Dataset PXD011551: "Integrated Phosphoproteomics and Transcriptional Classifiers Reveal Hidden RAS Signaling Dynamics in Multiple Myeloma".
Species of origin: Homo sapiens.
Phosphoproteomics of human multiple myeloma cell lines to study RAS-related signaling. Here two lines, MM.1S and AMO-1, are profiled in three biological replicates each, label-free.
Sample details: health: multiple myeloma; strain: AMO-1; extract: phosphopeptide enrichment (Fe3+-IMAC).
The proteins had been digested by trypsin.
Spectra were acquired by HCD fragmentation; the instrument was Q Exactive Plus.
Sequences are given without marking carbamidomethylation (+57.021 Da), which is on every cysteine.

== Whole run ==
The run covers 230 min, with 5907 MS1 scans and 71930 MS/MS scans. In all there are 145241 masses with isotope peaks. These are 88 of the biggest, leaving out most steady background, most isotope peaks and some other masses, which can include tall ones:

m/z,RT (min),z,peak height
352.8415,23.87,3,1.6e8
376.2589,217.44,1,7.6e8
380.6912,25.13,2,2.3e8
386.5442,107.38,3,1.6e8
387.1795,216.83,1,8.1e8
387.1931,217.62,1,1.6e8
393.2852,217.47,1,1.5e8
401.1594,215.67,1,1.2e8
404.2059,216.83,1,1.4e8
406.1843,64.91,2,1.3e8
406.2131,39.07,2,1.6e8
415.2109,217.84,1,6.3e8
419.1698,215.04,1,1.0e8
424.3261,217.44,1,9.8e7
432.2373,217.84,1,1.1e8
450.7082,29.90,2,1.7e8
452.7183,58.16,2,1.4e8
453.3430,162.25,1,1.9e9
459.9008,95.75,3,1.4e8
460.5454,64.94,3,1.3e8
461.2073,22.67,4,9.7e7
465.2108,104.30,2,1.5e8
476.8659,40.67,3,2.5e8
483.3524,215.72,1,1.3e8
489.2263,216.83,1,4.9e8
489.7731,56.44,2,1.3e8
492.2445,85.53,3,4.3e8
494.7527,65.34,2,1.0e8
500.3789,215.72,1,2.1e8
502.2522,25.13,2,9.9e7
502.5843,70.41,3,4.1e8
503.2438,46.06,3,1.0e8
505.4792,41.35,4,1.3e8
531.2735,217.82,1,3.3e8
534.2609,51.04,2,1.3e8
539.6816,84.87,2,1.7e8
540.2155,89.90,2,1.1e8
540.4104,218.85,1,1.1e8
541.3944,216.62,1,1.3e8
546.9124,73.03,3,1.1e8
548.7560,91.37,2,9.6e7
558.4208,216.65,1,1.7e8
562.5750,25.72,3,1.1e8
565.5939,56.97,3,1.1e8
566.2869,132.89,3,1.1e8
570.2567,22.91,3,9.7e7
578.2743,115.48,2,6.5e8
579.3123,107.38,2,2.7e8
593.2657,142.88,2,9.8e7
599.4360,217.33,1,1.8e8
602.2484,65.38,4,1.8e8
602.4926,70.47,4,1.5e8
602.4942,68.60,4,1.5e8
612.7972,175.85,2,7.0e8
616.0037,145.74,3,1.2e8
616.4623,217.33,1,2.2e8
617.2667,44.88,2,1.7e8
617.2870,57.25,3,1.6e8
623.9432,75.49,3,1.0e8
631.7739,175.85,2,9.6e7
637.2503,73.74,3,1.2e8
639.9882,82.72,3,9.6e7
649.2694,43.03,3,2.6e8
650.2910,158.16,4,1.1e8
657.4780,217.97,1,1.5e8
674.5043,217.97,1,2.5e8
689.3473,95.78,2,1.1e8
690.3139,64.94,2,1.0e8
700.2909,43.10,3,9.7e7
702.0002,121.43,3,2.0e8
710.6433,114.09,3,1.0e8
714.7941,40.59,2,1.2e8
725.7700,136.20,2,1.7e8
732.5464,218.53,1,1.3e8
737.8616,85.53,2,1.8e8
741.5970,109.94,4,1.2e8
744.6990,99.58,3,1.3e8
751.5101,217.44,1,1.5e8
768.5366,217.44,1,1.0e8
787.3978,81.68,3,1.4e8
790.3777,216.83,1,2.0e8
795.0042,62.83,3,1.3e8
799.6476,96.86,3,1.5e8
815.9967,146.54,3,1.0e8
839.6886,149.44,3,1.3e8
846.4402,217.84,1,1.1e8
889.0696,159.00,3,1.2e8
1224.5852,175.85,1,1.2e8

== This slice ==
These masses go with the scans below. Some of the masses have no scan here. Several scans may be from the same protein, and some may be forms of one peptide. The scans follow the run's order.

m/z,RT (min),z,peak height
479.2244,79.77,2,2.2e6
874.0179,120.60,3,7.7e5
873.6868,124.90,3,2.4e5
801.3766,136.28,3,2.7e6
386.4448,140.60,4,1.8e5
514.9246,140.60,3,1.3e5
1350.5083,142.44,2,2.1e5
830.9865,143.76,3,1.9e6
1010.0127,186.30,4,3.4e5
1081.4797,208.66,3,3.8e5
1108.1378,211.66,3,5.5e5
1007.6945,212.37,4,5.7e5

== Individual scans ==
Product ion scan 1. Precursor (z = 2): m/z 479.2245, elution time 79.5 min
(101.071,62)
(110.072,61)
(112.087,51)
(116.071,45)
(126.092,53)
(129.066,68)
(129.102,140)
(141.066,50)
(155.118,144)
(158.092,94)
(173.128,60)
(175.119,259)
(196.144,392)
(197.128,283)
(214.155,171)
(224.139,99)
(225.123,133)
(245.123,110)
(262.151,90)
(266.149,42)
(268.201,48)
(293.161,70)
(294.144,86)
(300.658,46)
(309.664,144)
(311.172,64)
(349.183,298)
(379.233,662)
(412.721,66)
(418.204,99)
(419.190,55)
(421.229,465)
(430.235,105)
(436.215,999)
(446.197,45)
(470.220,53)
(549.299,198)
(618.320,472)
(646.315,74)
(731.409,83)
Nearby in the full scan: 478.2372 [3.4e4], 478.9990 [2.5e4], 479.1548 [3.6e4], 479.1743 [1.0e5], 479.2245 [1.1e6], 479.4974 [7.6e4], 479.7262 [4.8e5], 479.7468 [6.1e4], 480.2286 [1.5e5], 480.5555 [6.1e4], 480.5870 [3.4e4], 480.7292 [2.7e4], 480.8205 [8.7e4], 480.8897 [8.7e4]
Proposed peptides:
1) QLS[Phospho]LSSSR	firm
Protein: LIM domain-containing protein 1 (LIMD1, Q9UGP4)
Annotation:
(101.071,62) <a1+>
(110.072,61) <unknown>
(112.087,51) <imm R-NH3>
(116.071,45) <unknown>
(126.092,53) <unknown>
(129.066,68) <unknown>
(129.102,140) <unknown>
(141.066,50) <unknown>
(155.118,144) <unknown>
(158.092,94) <y1-NH3+>
(173.128,60) <unknown>
(175.119,259) <y1+>
(196.144,392) <unknown>
(197.128,283) <unknown>
(214.155,171) <a2+>
(224.139,99) <b2-H2O+>
(225.123,133) <b2-NH3+>
(245.123,110) <y2-NH3+>
(262.151,90) <y2+>
(266.149,42) <y5-H2O++>
(268.201,48) <unknown>
(293.161,70) <unknown>
(294.144,86) <unknown>
(300.658,46) <unknown>
(309.664,144) <y6-H3PO4++>
(311.172,64) <b3-H3PO4+>
(349.183,298) <y3+>
(379.233,662) <unknown>
(412.721,66) <unknown>
(418.204,99) <y4-H2O+>
(419.190,55) <y4-NH3+>
(421.229,465) <unknown>
(430.235,105) <precursor-H3PO4++>
(436.215,999) <y4+>
(446.197,45) <unknown>
(470.220,53) <precursor-H2O++>
(549.299,198) <y5+>
(618.320,472) <y6-H3PO4+>
(646.315,74) <unknown>
(731.409,83) <y7-H3PO4+>

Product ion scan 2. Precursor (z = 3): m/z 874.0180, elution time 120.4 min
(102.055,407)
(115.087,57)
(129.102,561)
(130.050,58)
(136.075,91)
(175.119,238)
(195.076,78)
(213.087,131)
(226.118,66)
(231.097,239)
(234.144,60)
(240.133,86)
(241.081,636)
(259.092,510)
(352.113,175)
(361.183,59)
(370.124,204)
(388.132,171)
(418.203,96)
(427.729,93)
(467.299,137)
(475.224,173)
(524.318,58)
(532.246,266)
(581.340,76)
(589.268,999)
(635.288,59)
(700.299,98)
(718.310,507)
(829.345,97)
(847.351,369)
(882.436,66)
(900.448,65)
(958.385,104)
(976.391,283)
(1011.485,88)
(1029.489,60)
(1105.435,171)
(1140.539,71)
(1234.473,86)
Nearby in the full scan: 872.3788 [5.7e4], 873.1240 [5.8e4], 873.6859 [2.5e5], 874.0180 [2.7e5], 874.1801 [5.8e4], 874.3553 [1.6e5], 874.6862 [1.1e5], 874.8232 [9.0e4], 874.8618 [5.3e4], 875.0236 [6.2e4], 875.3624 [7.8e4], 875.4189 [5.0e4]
Proposed peptides:
1) KAGPLGGS[Phospho]SYEEEEEEEEGGGGGER at M+1	tentative
2) KAGPLGGSS[Phospho]YEEEEEEEEGGGGGER at M+1	tentative
Protein: Nectin-1 (NECTIN1, Q15223)
Annotation under the best match:
(102.055,407) <imm E>
(115.087,57) <unknown>
(129.102,561) <unknown>
(130.050,58) <unknown>
(136.075,91) <imm Y>
(175.119,238) <y1+>
(195.076,78) <unknown>
(213.087,131) <unknown>
(226.118,66) <int. AGP>
(231.097,239) <int. EE-CO>
(234.144,60) <unknown>
(240.133,86) <b3-NH3+>
(241.081,636) <int. EE-H2O>
(259.092,510) <int. EE>
(352.113,175) <unknown>
(361.183,59) <y3+>
(370.124,204) <int. EEE-H2O>
(388.132,171) <int. EEE>
(418.203,96) <y4+>
(427.729,93) <unknown>
(467.299,137) <b5+>
(475.224,173) <y5+>
(524.318,58) <b6+>
(532.246,266) <y6+>
(581.340,76) <b7+>
(589.268,999) <y7+>
(635.288,59) <unknown>
(700.299,98) <y8-H2O+>
(718.310,507) <y8+>
(829.345,97) <y9-H2O+>
(847.351,369) <y9+>
(882.436,66) <unknown>
(900.448,65) <b10-H3PO4+>
(958.385,104) <y10-H2O+>
(976.391,283) <y10+>
(1011.485,88) <unknown>
(1029.489,60) <b11-H3PO4+>
(1105.435,171) <y11+>
(1140.539,71) <unknown>
(1234.473,86) <y12+>

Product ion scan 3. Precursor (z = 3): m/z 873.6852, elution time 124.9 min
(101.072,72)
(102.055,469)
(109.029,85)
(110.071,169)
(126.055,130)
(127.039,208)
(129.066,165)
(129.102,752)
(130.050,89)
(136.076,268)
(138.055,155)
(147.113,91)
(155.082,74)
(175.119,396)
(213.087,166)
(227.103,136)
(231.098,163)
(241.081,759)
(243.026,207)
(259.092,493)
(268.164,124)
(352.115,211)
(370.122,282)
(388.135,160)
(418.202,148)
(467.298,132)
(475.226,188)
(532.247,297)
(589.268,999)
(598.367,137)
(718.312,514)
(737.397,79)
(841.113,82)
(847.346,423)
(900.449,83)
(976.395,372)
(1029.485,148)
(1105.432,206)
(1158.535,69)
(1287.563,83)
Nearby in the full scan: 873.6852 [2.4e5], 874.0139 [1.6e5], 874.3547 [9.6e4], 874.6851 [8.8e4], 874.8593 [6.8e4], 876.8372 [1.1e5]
Proposed peptides:
1) KAGPLGGS[Phospho]SYEEEEEEEEGGGGGER	tentative
2) KAGPLGGSS[Phospho]YEEEEEEEEGGGGGER	tentative
Protein: Nectin-1 (NECTIN1, Q15223)
Annotation under the best match:
(101.072,72) <int. AG-CO>
(102.055,469) <imm E>
(109.029,85) <unknown>
(110.071,169) <unknown>
(126.055,130) <unknown>
(127.039,208) <unknown>
(129.066,165) <int. AG>
(129.102,752) <unknown>
(130.050,89) <unknown>
(136.076,268) <imm Y>
(138.055,155) <unknown>
(147.113,91) <unknown>
(155.082,74) <int. GP>
(175.119,396) <y1+>
(213.087,166) <unknown>
(227.103,136) <unknown>
(231.098,163) <int. EE-CO>
(241.081,759) <int. EE-H2O>
(243.026,207) <unknown>
(259.092,493) <int. EE>
(268.164,124) <int. GPL>
(352.115,211) <unknown>
(370.122,282) <int. EEE-H2O>
(388.135,160) <int. EEE>
(418.202,148) <y4+>
(467.298,132) <b5+>
(475.226,188) <y5+>
(532.247,297) <y6+>
(589.268,999) <y7+>
(598.367,137) <unknown>
(718.312,514) <y8+>
(737.397,79) <b9-H3PO4+>
(841.113,82) <unknown>
(847.346,423) <y9+>
(900.449,83) <b10-H3PO4+>
(976.395,372) <y10+>
(1029.485,148) <b11-H3PO4+>
(1105.432,206) <y11+>
(1158.535,69) <b12-H3PO4+>
(1287.563,83) <unknown>

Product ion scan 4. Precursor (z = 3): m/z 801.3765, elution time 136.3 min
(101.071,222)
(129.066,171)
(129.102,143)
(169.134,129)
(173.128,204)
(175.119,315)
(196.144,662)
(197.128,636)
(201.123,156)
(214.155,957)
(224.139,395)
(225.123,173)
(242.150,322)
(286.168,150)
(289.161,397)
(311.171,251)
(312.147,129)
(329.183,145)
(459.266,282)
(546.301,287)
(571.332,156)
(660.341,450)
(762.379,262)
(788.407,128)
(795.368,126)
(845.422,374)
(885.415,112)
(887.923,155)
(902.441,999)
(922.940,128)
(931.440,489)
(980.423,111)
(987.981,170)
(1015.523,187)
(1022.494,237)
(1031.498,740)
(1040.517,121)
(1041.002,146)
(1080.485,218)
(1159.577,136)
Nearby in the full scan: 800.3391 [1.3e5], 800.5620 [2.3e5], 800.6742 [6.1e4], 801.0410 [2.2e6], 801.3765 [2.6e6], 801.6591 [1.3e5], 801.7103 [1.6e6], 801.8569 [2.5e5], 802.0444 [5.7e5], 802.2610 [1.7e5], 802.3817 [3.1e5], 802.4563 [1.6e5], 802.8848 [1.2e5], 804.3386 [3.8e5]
Proposed peptides:
1) QLSLSS[Phospho]SRSSEGSLGGQNSGIGGR at M+1	speculative
2) QLSLSSS[Phospho]RSSEGSLGGQNSGIGGR at M+1	speculative
3) QLSLSSSRSS[Phospho]EGSLGGQNSGIGGR at M+1	speculative
4) QLSLSSSRS[Phospho]SEGSLGGQNSGIGGR at M+1	speculative
Protein: LIM domain-containing protein 1 (LIMD1, Q9UGP4)
Annotation under the best match:
(101.071,222) <a1+>
(129.066,171) <unknown>
(129.102,143) <unknown>
(169.134,129) <unknown>
(173.128,204) <int. LS-CO>
(175.119,315) <y1+>
(196.144,662) <unknown>
(197.128,636) <unknown>
(201.123,156) <int. LS>
(214.155,957) <a2+>
(224.139,395) <b2-H2O+>
(225.123,173) <b2-NH3+>
(242.150,322) <b2+>
(286.168,150) <unknown>
(289.161,397) <y3+>
(311.171,251) <b3-H2O+>
(312.147,129) <unknown>
(329.183,145) <b3+>
(459.266,282) <y5+>
(546.301,287) <y6+>
(571.332,156) <unknown>
(660.341,450) <y7+>
(762.379,262) <unknown>
(788.407,128) <y8+>
(795.368,126) <precursor-NH3+++>
(845.422,374) <y9+>
(885.415,112) <y10-NH3+>
(887.923,155) <y19-H3PO4++>
(902.441,999) <y10+>
(922.940,128) <b19-H3PO4++>
(931.440,489) <y20-H3PO4++>
(980.423,111) <y20++>
(987.981,170) <y21-H3PO4++>
(1015.523,187) <y11+>
(1022.494,237) <unknown>
(1031.498,740) <y22-H3PO4++>
(1040.517,121) <unknown>
(1041.002,146) <unknown>
(1080.485,218) <y22++>
(1159.577,136) <y13+>

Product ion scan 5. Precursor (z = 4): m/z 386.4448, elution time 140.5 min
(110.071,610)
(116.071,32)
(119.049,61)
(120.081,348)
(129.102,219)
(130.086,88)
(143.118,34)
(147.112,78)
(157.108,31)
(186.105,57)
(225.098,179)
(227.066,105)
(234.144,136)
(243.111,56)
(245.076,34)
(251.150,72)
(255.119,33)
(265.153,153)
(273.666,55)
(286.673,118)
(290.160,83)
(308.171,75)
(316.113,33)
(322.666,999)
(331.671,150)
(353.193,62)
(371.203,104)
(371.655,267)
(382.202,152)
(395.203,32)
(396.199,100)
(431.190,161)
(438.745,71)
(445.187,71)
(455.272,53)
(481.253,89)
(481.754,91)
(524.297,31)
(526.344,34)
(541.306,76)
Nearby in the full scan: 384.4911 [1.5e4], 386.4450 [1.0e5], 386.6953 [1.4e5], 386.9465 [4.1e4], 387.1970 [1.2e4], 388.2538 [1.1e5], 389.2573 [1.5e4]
Proposed peptides:
1) RRFS[Phospho]DFLGLHSK	firm
Protein: Sorting nexin-2 (SNX2, O60749)
Annotation:
(110.071,610) <imm H>
(116.071,32) <unknown>
(119.049,61) <unknown>
(120.081,348) <imm F>
(129.102,219) <y1-H2O+>
(130.086,88) <y1-NH3+>
(143.118,34) <unknown>
(147.112,78) <y1+>
(157.108,31) <b2++>
(186.105,57) <y3++>
(225.098,179) <int. HS>
(227.066,105) <unknown>
(234.144,136) <y2+>
(243.111,56) <unknown>
(245.076,34) <unknown>
(251.150,72) <int. LH>
(255.119,33) <unknown>
(265.153,153) <b4-H3PO4++>
(273.666,55) <unknown>
(286.673,118) <unknown>
(290.160,83) <unknown>
(308.171,75) <int. GLH>
(316.113,33) <unknown>
(322.666,999) <b5-H3PO4++>
(331.671,150) <unknown>
(353.193,62) <y3-H2O+>
(371.203,104) <y3+>
(371.655,267) <b5++>
(382.202,152) <unknown>
(395.203,32) <int. GLHS>
(396.199,100) <b6-H3PO4++>
(431.190,161) <unknown>
(438.745,71) <unknown>
(445.187,71) <b6++>
(455.272,53) <unknown>
(481.253,89) <b8-H3PO4++>
(481.754,91) <b8-H3PO4++ 13C>
(524.297,31) <unknown>
(526.344,34) <unknown>
(541.306,76) <y5+>

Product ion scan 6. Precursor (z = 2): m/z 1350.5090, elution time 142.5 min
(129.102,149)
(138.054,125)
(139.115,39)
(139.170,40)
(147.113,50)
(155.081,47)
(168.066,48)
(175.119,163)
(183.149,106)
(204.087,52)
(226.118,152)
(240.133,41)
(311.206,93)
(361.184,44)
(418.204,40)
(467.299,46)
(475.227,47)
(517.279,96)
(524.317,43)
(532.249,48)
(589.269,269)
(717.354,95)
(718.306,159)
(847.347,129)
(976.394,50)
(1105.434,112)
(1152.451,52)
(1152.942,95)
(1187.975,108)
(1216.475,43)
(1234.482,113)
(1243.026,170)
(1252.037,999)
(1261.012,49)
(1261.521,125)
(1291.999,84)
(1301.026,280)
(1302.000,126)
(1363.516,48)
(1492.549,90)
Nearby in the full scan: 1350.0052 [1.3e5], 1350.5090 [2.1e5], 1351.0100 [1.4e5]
Proposed peptides:
1) KAGPLGGS[Phospho]S[Phospho]YEEEEEEEEGGGGGER at M+1	tentative
2) KAGPLGGSS[Phospho]Y[Phospho]EEEEEEEEGGGGGER at M+1	speculative
3) KAGPLGGS[Phospho]SY[Phospho]EEEEEEEEGGGGGER at M+1	speculative
Protein: Nectin-1 (NECTIN1, Q15223)
Annotation under the best match:
(129.102,149) <unknown>
(138.054,125) <unknown>
(139.115,39) <unknown>
(139.170,40) <unknown>
(147.113,50) <unknown>
(155.081,47) <unknown>
(168.066,48) <unknown>
(175.119,163) <y1+>
(183.149,106) <unknown>
(204.087,52) <unknown>
(226.118,152) <int. AGP>
(240.133,41) <b3-NH3+>
(311.206,93) <unknown>
(361.184,44) <y3+>
(418.204,40) <y4+>
(467.299,46) <b5+>
(475.227,47) <y5+>
(517.279,96) <unknown>
(524.317,43) <b6+>
(532.249,48) <y6+>
(589.269,269) <y7+>
(717.354,95) <unknown>
(718.306,159) <y8+>
(847.347,129) <y9+>
(976.394,50) <y10+>
(1105.434,112) <y11+>
(1152.451,52) <unknown>
(1152.942,95) <unknown>
(1187.975,108) <unknown>
(1216.475,43) <y12-H2O+>
(1234.482,113) <y12+>
(1243.026,170) <unknown>
(1252.037,999) <unknown>
(1261.012,49) <unknown>
(1261.521,125) <unknown>
(1291.999,84) <unknown>
(1301.026,280) <precursor-H3PO4++>
(1302.000,126) <unknown>
(1363.516,48) <y13+>
(1492.549,90) <y14+>

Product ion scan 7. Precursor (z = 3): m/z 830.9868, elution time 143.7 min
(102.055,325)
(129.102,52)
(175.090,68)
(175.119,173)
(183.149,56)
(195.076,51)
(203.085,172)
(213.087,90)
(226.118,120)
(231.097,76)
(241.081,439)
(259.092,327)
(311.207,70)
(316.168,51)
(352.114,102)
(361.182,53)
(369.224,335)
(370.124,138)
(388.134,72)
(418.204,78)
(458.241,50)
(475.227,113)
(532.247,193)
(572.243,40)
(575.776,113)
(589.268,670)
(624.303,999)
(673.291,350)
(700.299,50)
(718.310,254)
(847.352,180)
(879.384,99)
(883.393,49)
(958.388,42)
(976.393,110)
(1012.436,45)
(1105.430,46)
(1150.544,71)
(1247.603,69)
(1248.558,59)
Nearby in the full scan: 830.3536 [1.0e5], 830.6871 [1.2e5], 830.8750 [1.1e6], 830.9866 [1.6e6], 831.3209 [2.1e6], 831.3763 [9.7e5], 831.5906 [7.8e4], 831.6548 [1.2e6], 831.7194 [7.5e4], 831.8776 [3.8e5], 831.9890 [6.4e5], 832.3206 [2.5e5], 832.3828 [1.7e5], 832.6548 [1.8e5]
Proposed peptides:
1) AGPLGGSS[Phospho]YEEEEEEEEGGGGGER	tentative
2) AGPLGGS[Phospho]SYEEEEEEEEGGGGGER	tentative
3) AGPLGGSSY[Phospho]EEEEEEEEGGGGGER	speculative
Protein: Nectin-1 (NECTIN1, Q15223)
Annotation under the best match:
(102.055,325) <imm E>
(129.102,52) <unknown>
(175.090,68) <unknown>
(175.119,173) <y1+>
(183.149,56) <unknown>
(195.076,51) <unknown>
(203.085,172) <unknown>
(213.087,90) <unknown>
(226.118,120) <b3+>
(231.097,76) <unknown>
(241.081,439) <unknown>
(259.092,327) <unknown>
(311.207,70) <unknown>
(316.168,51) <unknown>
(352.114,102) <unknown>
(361.182,53) <y3+>
(369.224,335) <unknown>
(370.124,138) <int. EEE-H2O>
(388.134,72) <int. EEE>
(418.204,78) <y4+>
(458.241,50) <unknown>
(475.227,113) <y5+>
(532.247,193) <y6+>
(572.243,40) <y7-NH3+>
(575.776,113) <unknown>
(589.268,670) <y7+>
(624.303,999) <unknown>
(673.291,350) <unknown>
(700.299,50) <y8-H2O+>
(718.310,254) <y8+>
(847.352,180) <y9+>
(879.384,99) <unknown>
(883.393,49) <unknown>
(958.388,42) <y10-H2O+>
(976.393,110) <y10+>
(1012.436,45) <unknown>
(1105.430,46) <y11+>
(1150.544,71) <unknown>
(1247.603,69) <unknown>
(1248.558,59) <unknown>

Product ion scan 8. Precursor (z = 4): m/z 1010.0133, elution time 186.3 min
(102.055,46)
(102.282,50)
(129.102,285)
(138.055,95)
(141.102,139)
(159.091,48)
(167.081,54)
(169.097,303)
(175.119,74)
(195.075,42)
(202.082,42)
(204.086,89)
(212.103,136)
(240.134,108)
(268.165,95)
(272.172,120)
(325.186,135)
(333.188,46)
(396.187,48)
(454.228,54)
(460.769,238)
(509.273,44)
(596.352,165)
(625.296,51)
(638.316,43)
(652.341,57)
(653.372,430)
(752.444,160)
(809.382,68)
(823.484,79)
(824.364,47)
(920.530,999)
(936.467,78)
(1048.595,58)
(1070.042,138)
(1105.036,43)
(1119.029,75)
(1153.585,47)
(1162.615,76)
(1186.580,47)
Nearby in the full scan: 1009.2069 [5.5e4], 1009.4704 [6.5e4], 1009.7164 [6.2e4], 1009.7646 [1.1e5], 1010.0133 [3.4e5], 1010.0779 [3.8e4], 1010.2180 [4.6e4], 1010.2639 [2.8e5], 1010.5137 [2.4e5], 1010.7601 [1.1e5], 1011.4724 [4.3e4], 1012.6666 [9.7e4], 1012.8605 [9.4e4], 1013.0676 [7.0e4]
Proposed peptides:
1) SSEKPTGLWSTASSQRVS[Phospho]PGLPSPNLENGAPAVGPVQPR at M+1	speculative
2) SSEKPTGLWS[Phospho]TASSQRVSPGLPSPNLENGAPAVGPVQPR at M+1	speculative
3) SS[Phospho]EKPTGLWSTASSQRVSPGLPSPNLENGAPAVGPVQPR at M+1	speculative
4) S[Phospho]SEKPTGLWSTASSQRVSPGLPSPNLENGAPAVGPVQPR at M+1	speculative
Protein: LIM domain-containing protein 1 (LIMD1, Q9UGP4), if the peptide is right
Annotation under the best match:
(102.055,46) <imm E>
(102.282,50) <unknown>
(129.102,285) <unknown>
(138.055,95) <unknown>
(141.102,139) <int. AP-CO>
(159.091,48) <imm W>
(167.081,54) <unknown>
(169.097,303) <int. AP>
(175.119,74) <y1+>
(195.075,42) <unknown>
(202.082,42) <unknown>
(204.086,89) <unknown>
(212.103,136) <int. PN>
(240.134,108) <int. APA>
(268.165,95) <int. PGL>
(272.172,120) <y2+>
(325.186,135) <int. PNL>
(333.188,46) <unknown>
(396.187,48) <int. PSPN>
(454.228,54) <int. PNLE>
(460.769,238) <y9++>
(509.273,44) <int. PSPNL>
(596.352,165) <y5+>
(625.296,51) <int. PNLENG>
(638.316,43) <int. PSPNLE>
(652.341,57) <unknown>
(653.372,430) <y6+>
(752.444,160) <y7+>
(809.382,68) <unknown>
(823.484,79) <y8+>
(824.364,47) <unknown>
(920.530,999) <y9+>
(936.467,78) <b18-H3PO4++>
(1048.595,58) <y11+>
(1070.042,138) <b21-H3PO4++>
(1105.036,43) <unknown>
(1119.029,75) <b21++>
(1153.585,47) <unknown>
(1162.615,76) <unknown>
(1186.580,47) <unknown>

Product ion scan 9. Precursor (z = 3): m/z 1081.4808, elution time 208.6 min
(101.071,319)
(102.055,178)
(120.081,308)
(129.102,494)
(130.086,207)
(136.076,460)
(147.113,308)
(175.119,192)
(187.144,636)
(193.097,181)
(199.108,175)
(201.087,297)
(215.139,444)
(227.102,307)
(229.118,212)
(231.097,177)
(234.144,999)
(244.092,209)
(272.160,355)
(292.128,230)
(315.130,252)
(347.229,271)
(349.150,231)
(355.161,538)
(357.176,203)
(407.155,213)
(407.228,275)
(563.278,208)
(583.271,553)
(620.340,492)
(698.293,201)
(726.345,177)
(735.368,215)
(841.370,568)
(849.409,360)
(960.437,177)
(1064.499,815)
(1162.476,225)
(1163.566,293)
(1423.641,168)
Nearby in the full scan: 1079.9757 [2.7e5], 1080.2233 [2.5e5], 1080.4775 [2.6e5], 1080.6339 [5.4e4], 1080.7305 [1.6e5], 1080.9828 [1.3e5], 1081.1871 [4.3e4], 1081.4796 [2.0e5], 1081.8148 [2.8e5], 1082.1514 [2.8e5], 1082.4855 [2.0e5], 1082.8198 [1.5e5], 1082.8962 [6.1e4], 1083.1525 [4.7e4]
Proposed peptides:
1) TLGYQYDPEQLDLAENMVSQNDGS[Phospho]FISK	firm
Protein: Nectin-1 (NECTIN1, Q15223)
Annotation:
(101.071,319) <imm Q>
(102.055,178) <imm E>
(120.081,308) <imm F>
(129.102,494) <y1-H2O+>
(130.086,207) <y1-NH3+>
(136.076,460) <imm Y>
(147.113,308) <y1+>
(175.119,192) <unknown>
(187.144,636) <a2+>
(193.097,181) <unknown>
(199.108,175) <int. PE-CO>
(201.087,297) <int. AE>
(215.139,444) <b2+>
(227.102,307) <int. PE>
(229.118,212) <int. LD>
(231.097,177) <unknown>
(234.144,999) <y2+>
(244.092,209) <int. EN>
(272.160,355) <b3+>
(292.128,230) <int. YQ>
(315.130,252) <int. AEN>
(347.229,271) <y3+>
(349.150,231) <int. GYQ>
(355.161,538) <int. PEQ>
(357.176,203) <int. QLD>
(407.155,213) <int. QYD>
(407.228,275) <unknown>
(563.278,208) <b5+>
(583.271,553) <int. PEQLD>
(620.340,492) <y6-H3PO4+>
(698.293,201) <unknown>
(726.345,177) <b6+>
(735.368,215) <y7-H3PO4+>
(841.370,568) <b7+>
(849.409,360) <y8-H3PO4+>
(960.437,177) <unknown>
(1064.499,815) <y10-H3PO4+>
(1162.476,225) <y10+>
(1163.566,293) <y11-H3PO4+>
(1423.641,168) <b12+>

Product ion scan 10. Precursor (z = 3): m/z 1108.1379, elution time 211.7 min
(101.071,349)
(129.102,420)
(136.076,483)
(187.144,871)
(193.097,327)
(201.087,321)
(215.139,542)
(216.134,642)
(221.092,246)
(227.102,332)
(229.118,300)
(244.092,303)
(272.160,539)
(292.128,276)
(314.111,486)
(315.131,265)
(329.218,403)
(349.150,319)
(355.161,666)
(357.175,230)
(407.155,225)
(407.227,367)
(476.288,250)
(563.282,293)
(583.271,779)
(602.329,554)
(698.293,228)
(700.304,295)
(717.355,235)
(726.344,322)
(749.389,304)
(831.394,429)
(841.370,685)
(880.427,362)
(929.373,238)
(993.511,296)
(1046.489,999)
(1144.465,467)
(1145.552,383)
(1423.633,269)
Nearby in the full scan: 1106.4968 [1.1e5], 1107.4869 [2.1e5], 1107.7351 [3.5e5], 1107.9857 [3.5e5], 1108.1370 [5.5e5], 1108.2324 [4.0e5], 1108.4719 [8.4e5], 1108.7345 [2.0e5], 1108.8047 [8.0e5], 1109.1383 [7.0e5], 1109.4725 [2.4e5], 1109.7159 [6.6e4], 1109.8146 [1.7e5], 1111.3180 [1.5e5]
Compared with scan 9, the neutral mass is about 79.97 Da heavier. Recurring here: that scan's b2+, b3+, b5+, b6+, b7+ and b12+. Moved by the same mass: that scan's y2+ to 314.111.
Proposed peptides:
1) TLGYQYDPEQLDLAENMVSQNDGS[Phospho]FIS[Phospho]K	good
2) TLGYQYDPEQLDLAENMVS[Phospho]QNDGSFIS[Phospho]K	speculative
Protein: Nectin-1 (NECTIN1, Q15223)
Annotation under the best match:
(101.071,349) <imm Q>
(129.102,420) <y1-H2O+>
(136.076,483) <imm Y>
(187.144,871) <a2+>
(193.097,327) <int. GY-CO>
(201.087,321) <int. AE>
(215.139,542) <b2+>
(216.134,642) <y2-H3PO4+>
(221.092,246) <int. GY>
(227.102,332) <int. PE>
(229.118,300) <int. LD>
(244.092,303) <int. EN>
(272.160,539) <b3+>
(292.128,276) <int. YQ>
(314.111,486) <y2+>
(315.131,265) <int. AEN>
(329.218,403) <y3-H3PO4+>
(349.150,319) <int. GYQ>
(355.161,666) <int. PEQ>
(357.175,230) <int. QLD>
(407.155,225) <int. QYD>
(407.227,367) <unknown>
(476.288,250) <y4-H3PO4+>
(563.282,293) <b5+>
(583.271,779) <int. PEQLD>
(602.329,554) <unknown>
(698.293,228) <unknown>
(700.304,295) <y6-H3PO4+>
(717.355,235) <unknown>
(726.344,322) <b6+>
(749.389,304) <unknown>
(831.394,429) <unknown>
(841.370,685) <b7+>
(880.427,362) <unknown>
(929.373,238) <y8-H3PO4+>
(993.511,296) <unknown>
(1046.489,999) <unknown>
(1144.465,467) <y10-H3PO4+>
(1145.552,383) <unknown>
(1423.633,269) <b12+>

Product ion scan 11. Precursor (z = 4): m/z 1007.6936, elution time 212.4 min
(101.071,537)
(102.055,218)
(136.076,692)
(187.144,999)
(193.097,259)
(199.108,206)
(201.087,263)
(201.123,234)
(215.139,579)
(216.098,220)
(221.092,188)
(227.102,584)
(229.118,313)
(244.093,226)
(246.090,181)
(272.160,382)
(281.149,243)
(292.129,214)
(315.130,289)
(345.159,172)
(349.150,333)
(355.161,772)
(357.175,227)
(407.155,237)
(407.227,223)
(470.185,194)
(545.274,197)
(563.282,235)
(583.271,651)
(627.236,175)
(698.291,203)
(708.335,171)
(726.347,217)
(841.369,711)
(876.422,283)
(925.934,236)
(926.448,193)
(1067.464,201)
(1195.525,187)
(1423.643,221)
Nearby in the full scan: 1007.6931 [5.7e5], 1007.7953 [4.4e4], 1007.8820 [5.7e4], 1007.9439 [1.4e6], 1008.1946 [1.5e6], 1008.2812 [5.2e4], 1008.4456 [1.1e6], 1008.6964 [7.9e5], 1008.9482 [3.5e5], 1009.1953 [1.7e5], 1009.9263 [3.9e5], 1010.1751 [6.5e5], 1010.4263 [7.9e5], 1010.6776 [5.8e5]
Proposed peptides:
1) TLGYQYDPEQLDLAENMVSQNDGS[Phospho]FIS[Phospho]KKEWYV	tentative
2) TLGYQYDPEQLDLAENMVS[Phospho]QNDGSFIS[Phospho]KKEWYV	speculative
3) TLGYQYDPEQLDLAENMVS[Phospho]QNDGS[Phospho]FISKKEWYV	speculative
Protein: Nectin-1 (NECTIN1, Q15223)
Annotation under the best match:
(101.071,537) <imm Q>
(102.055,218) <imm E>
(136.076,692) <imm Y>
(187.144,999) <a2+>
(193.097,259) <unknown>
(199.108,206) <unknown>
(201.087,263) <unknown>
(201.123,234) <unknown>
(215.139,579) <b2+>
(216.098,220) <unknown>
(221.092,188) <unknown>
(227.102,584) <unknown>
(229.118,313) <unknown>
(244.093,226) <unknown>
(246.090,181) <unknown>
(272.160,382) <b3+>
(281.149,243) <y2+>
(292.129,214) <unknown>
(315.130,289) <int. AEN>
(345.159,172) <int. NMV>
(349.150,333) <int. GYQ>
(355.161,772) <int. PEQ>
(357.175,227) <int. QLD>
(407.155,237) <int. QYD>
(407.227,223) <unknown>
(470.185,194) <int. DPEQ>
(545.274,197) <b5-H2O+>
(563.282,235) <b5+>
(583.271,651) <int. PEQLD>
(627.236,175) <unknown>
(698.291,203) <unknown>
(708.335,171) <b6-H2O+>
(726.347,217) <b6+>
(841.369,711) <b7+>
(876.422,283) <unknown>
(925.934,236) <unknown>
(926.448,193) <unknown>
(1067.464,201) <b9+>
(1195.525,187) <b10+>
(1423.643,221) <b12+>

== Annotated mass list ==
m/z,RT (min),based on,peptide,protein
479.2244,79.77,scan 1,QLS[Phospho]LSSSR,LIMD1
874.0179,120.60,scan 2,KAGPLGGS[Phospho]SYEEEEEEEEGGGGGER at M+1 (site uncertain),NECTIN1
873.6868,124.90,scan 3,KAGPLGGS[Phospho]SYEEEEEEEEGGGGGER (site uncertain),NECTIN1
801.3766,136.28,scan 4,QLSLSS[Phospho]SRSSEGSLGGQNSGIGGR at M+1 (site uncertain),LIMD1
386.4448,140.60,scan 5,RRFS[Phospho]DFLGLHSK,SNX2
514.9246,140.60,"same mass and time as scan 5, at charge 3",RRFS[Phospho]DFLGLHSK,SNX2
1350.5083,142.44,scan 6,KAGPLGGS[Phospho]S[Phospho]YEEEEEEEEGGGGGER at M+1 (site uncertain),NECTIN1
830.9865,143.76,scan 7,AGPLGGSS[Phospho]YEEEEEEEEGGGGGER (site uncertain),NECTIN1
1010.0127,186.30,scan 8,SSEKPTGLWSTASSQRVS[Phospho]PGLPSPNLENGAPAVGPVQPR at M+1 (only a guess),"LIMD1, if the peptide is right"
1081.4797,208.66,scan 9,TLGYQYDPEQLDLAENMVSQNDGS[Phospho]FISK,NECTIN1
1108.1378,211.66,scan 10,TLGYQYDPEQLDLAENMVSQNDGS[Phospho]FIS[Phospho]K (site uncertain),NECTIN1
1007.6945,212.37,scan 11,TLGYQYDPEQLDLAENMVSQNDGS[Phospho]FIS[Phospho]KKEWYV (site uncertain),NECTIN1

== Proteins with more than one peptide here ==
- Scans 1 and 4: 2 peptides of LIM domain-containing protein 1 (LIMD1, Q9UGP4). These scans cover residues 231-254 of its 676 residues. Scan 8 may belong here too.
- Scans 2, 3, 6, 7, 9, 10 and 11: 4 peptides of Nectin-1 (NECTIN1, Q15223). These scans cover residues 427-451 and 485-517 of its 517 residues.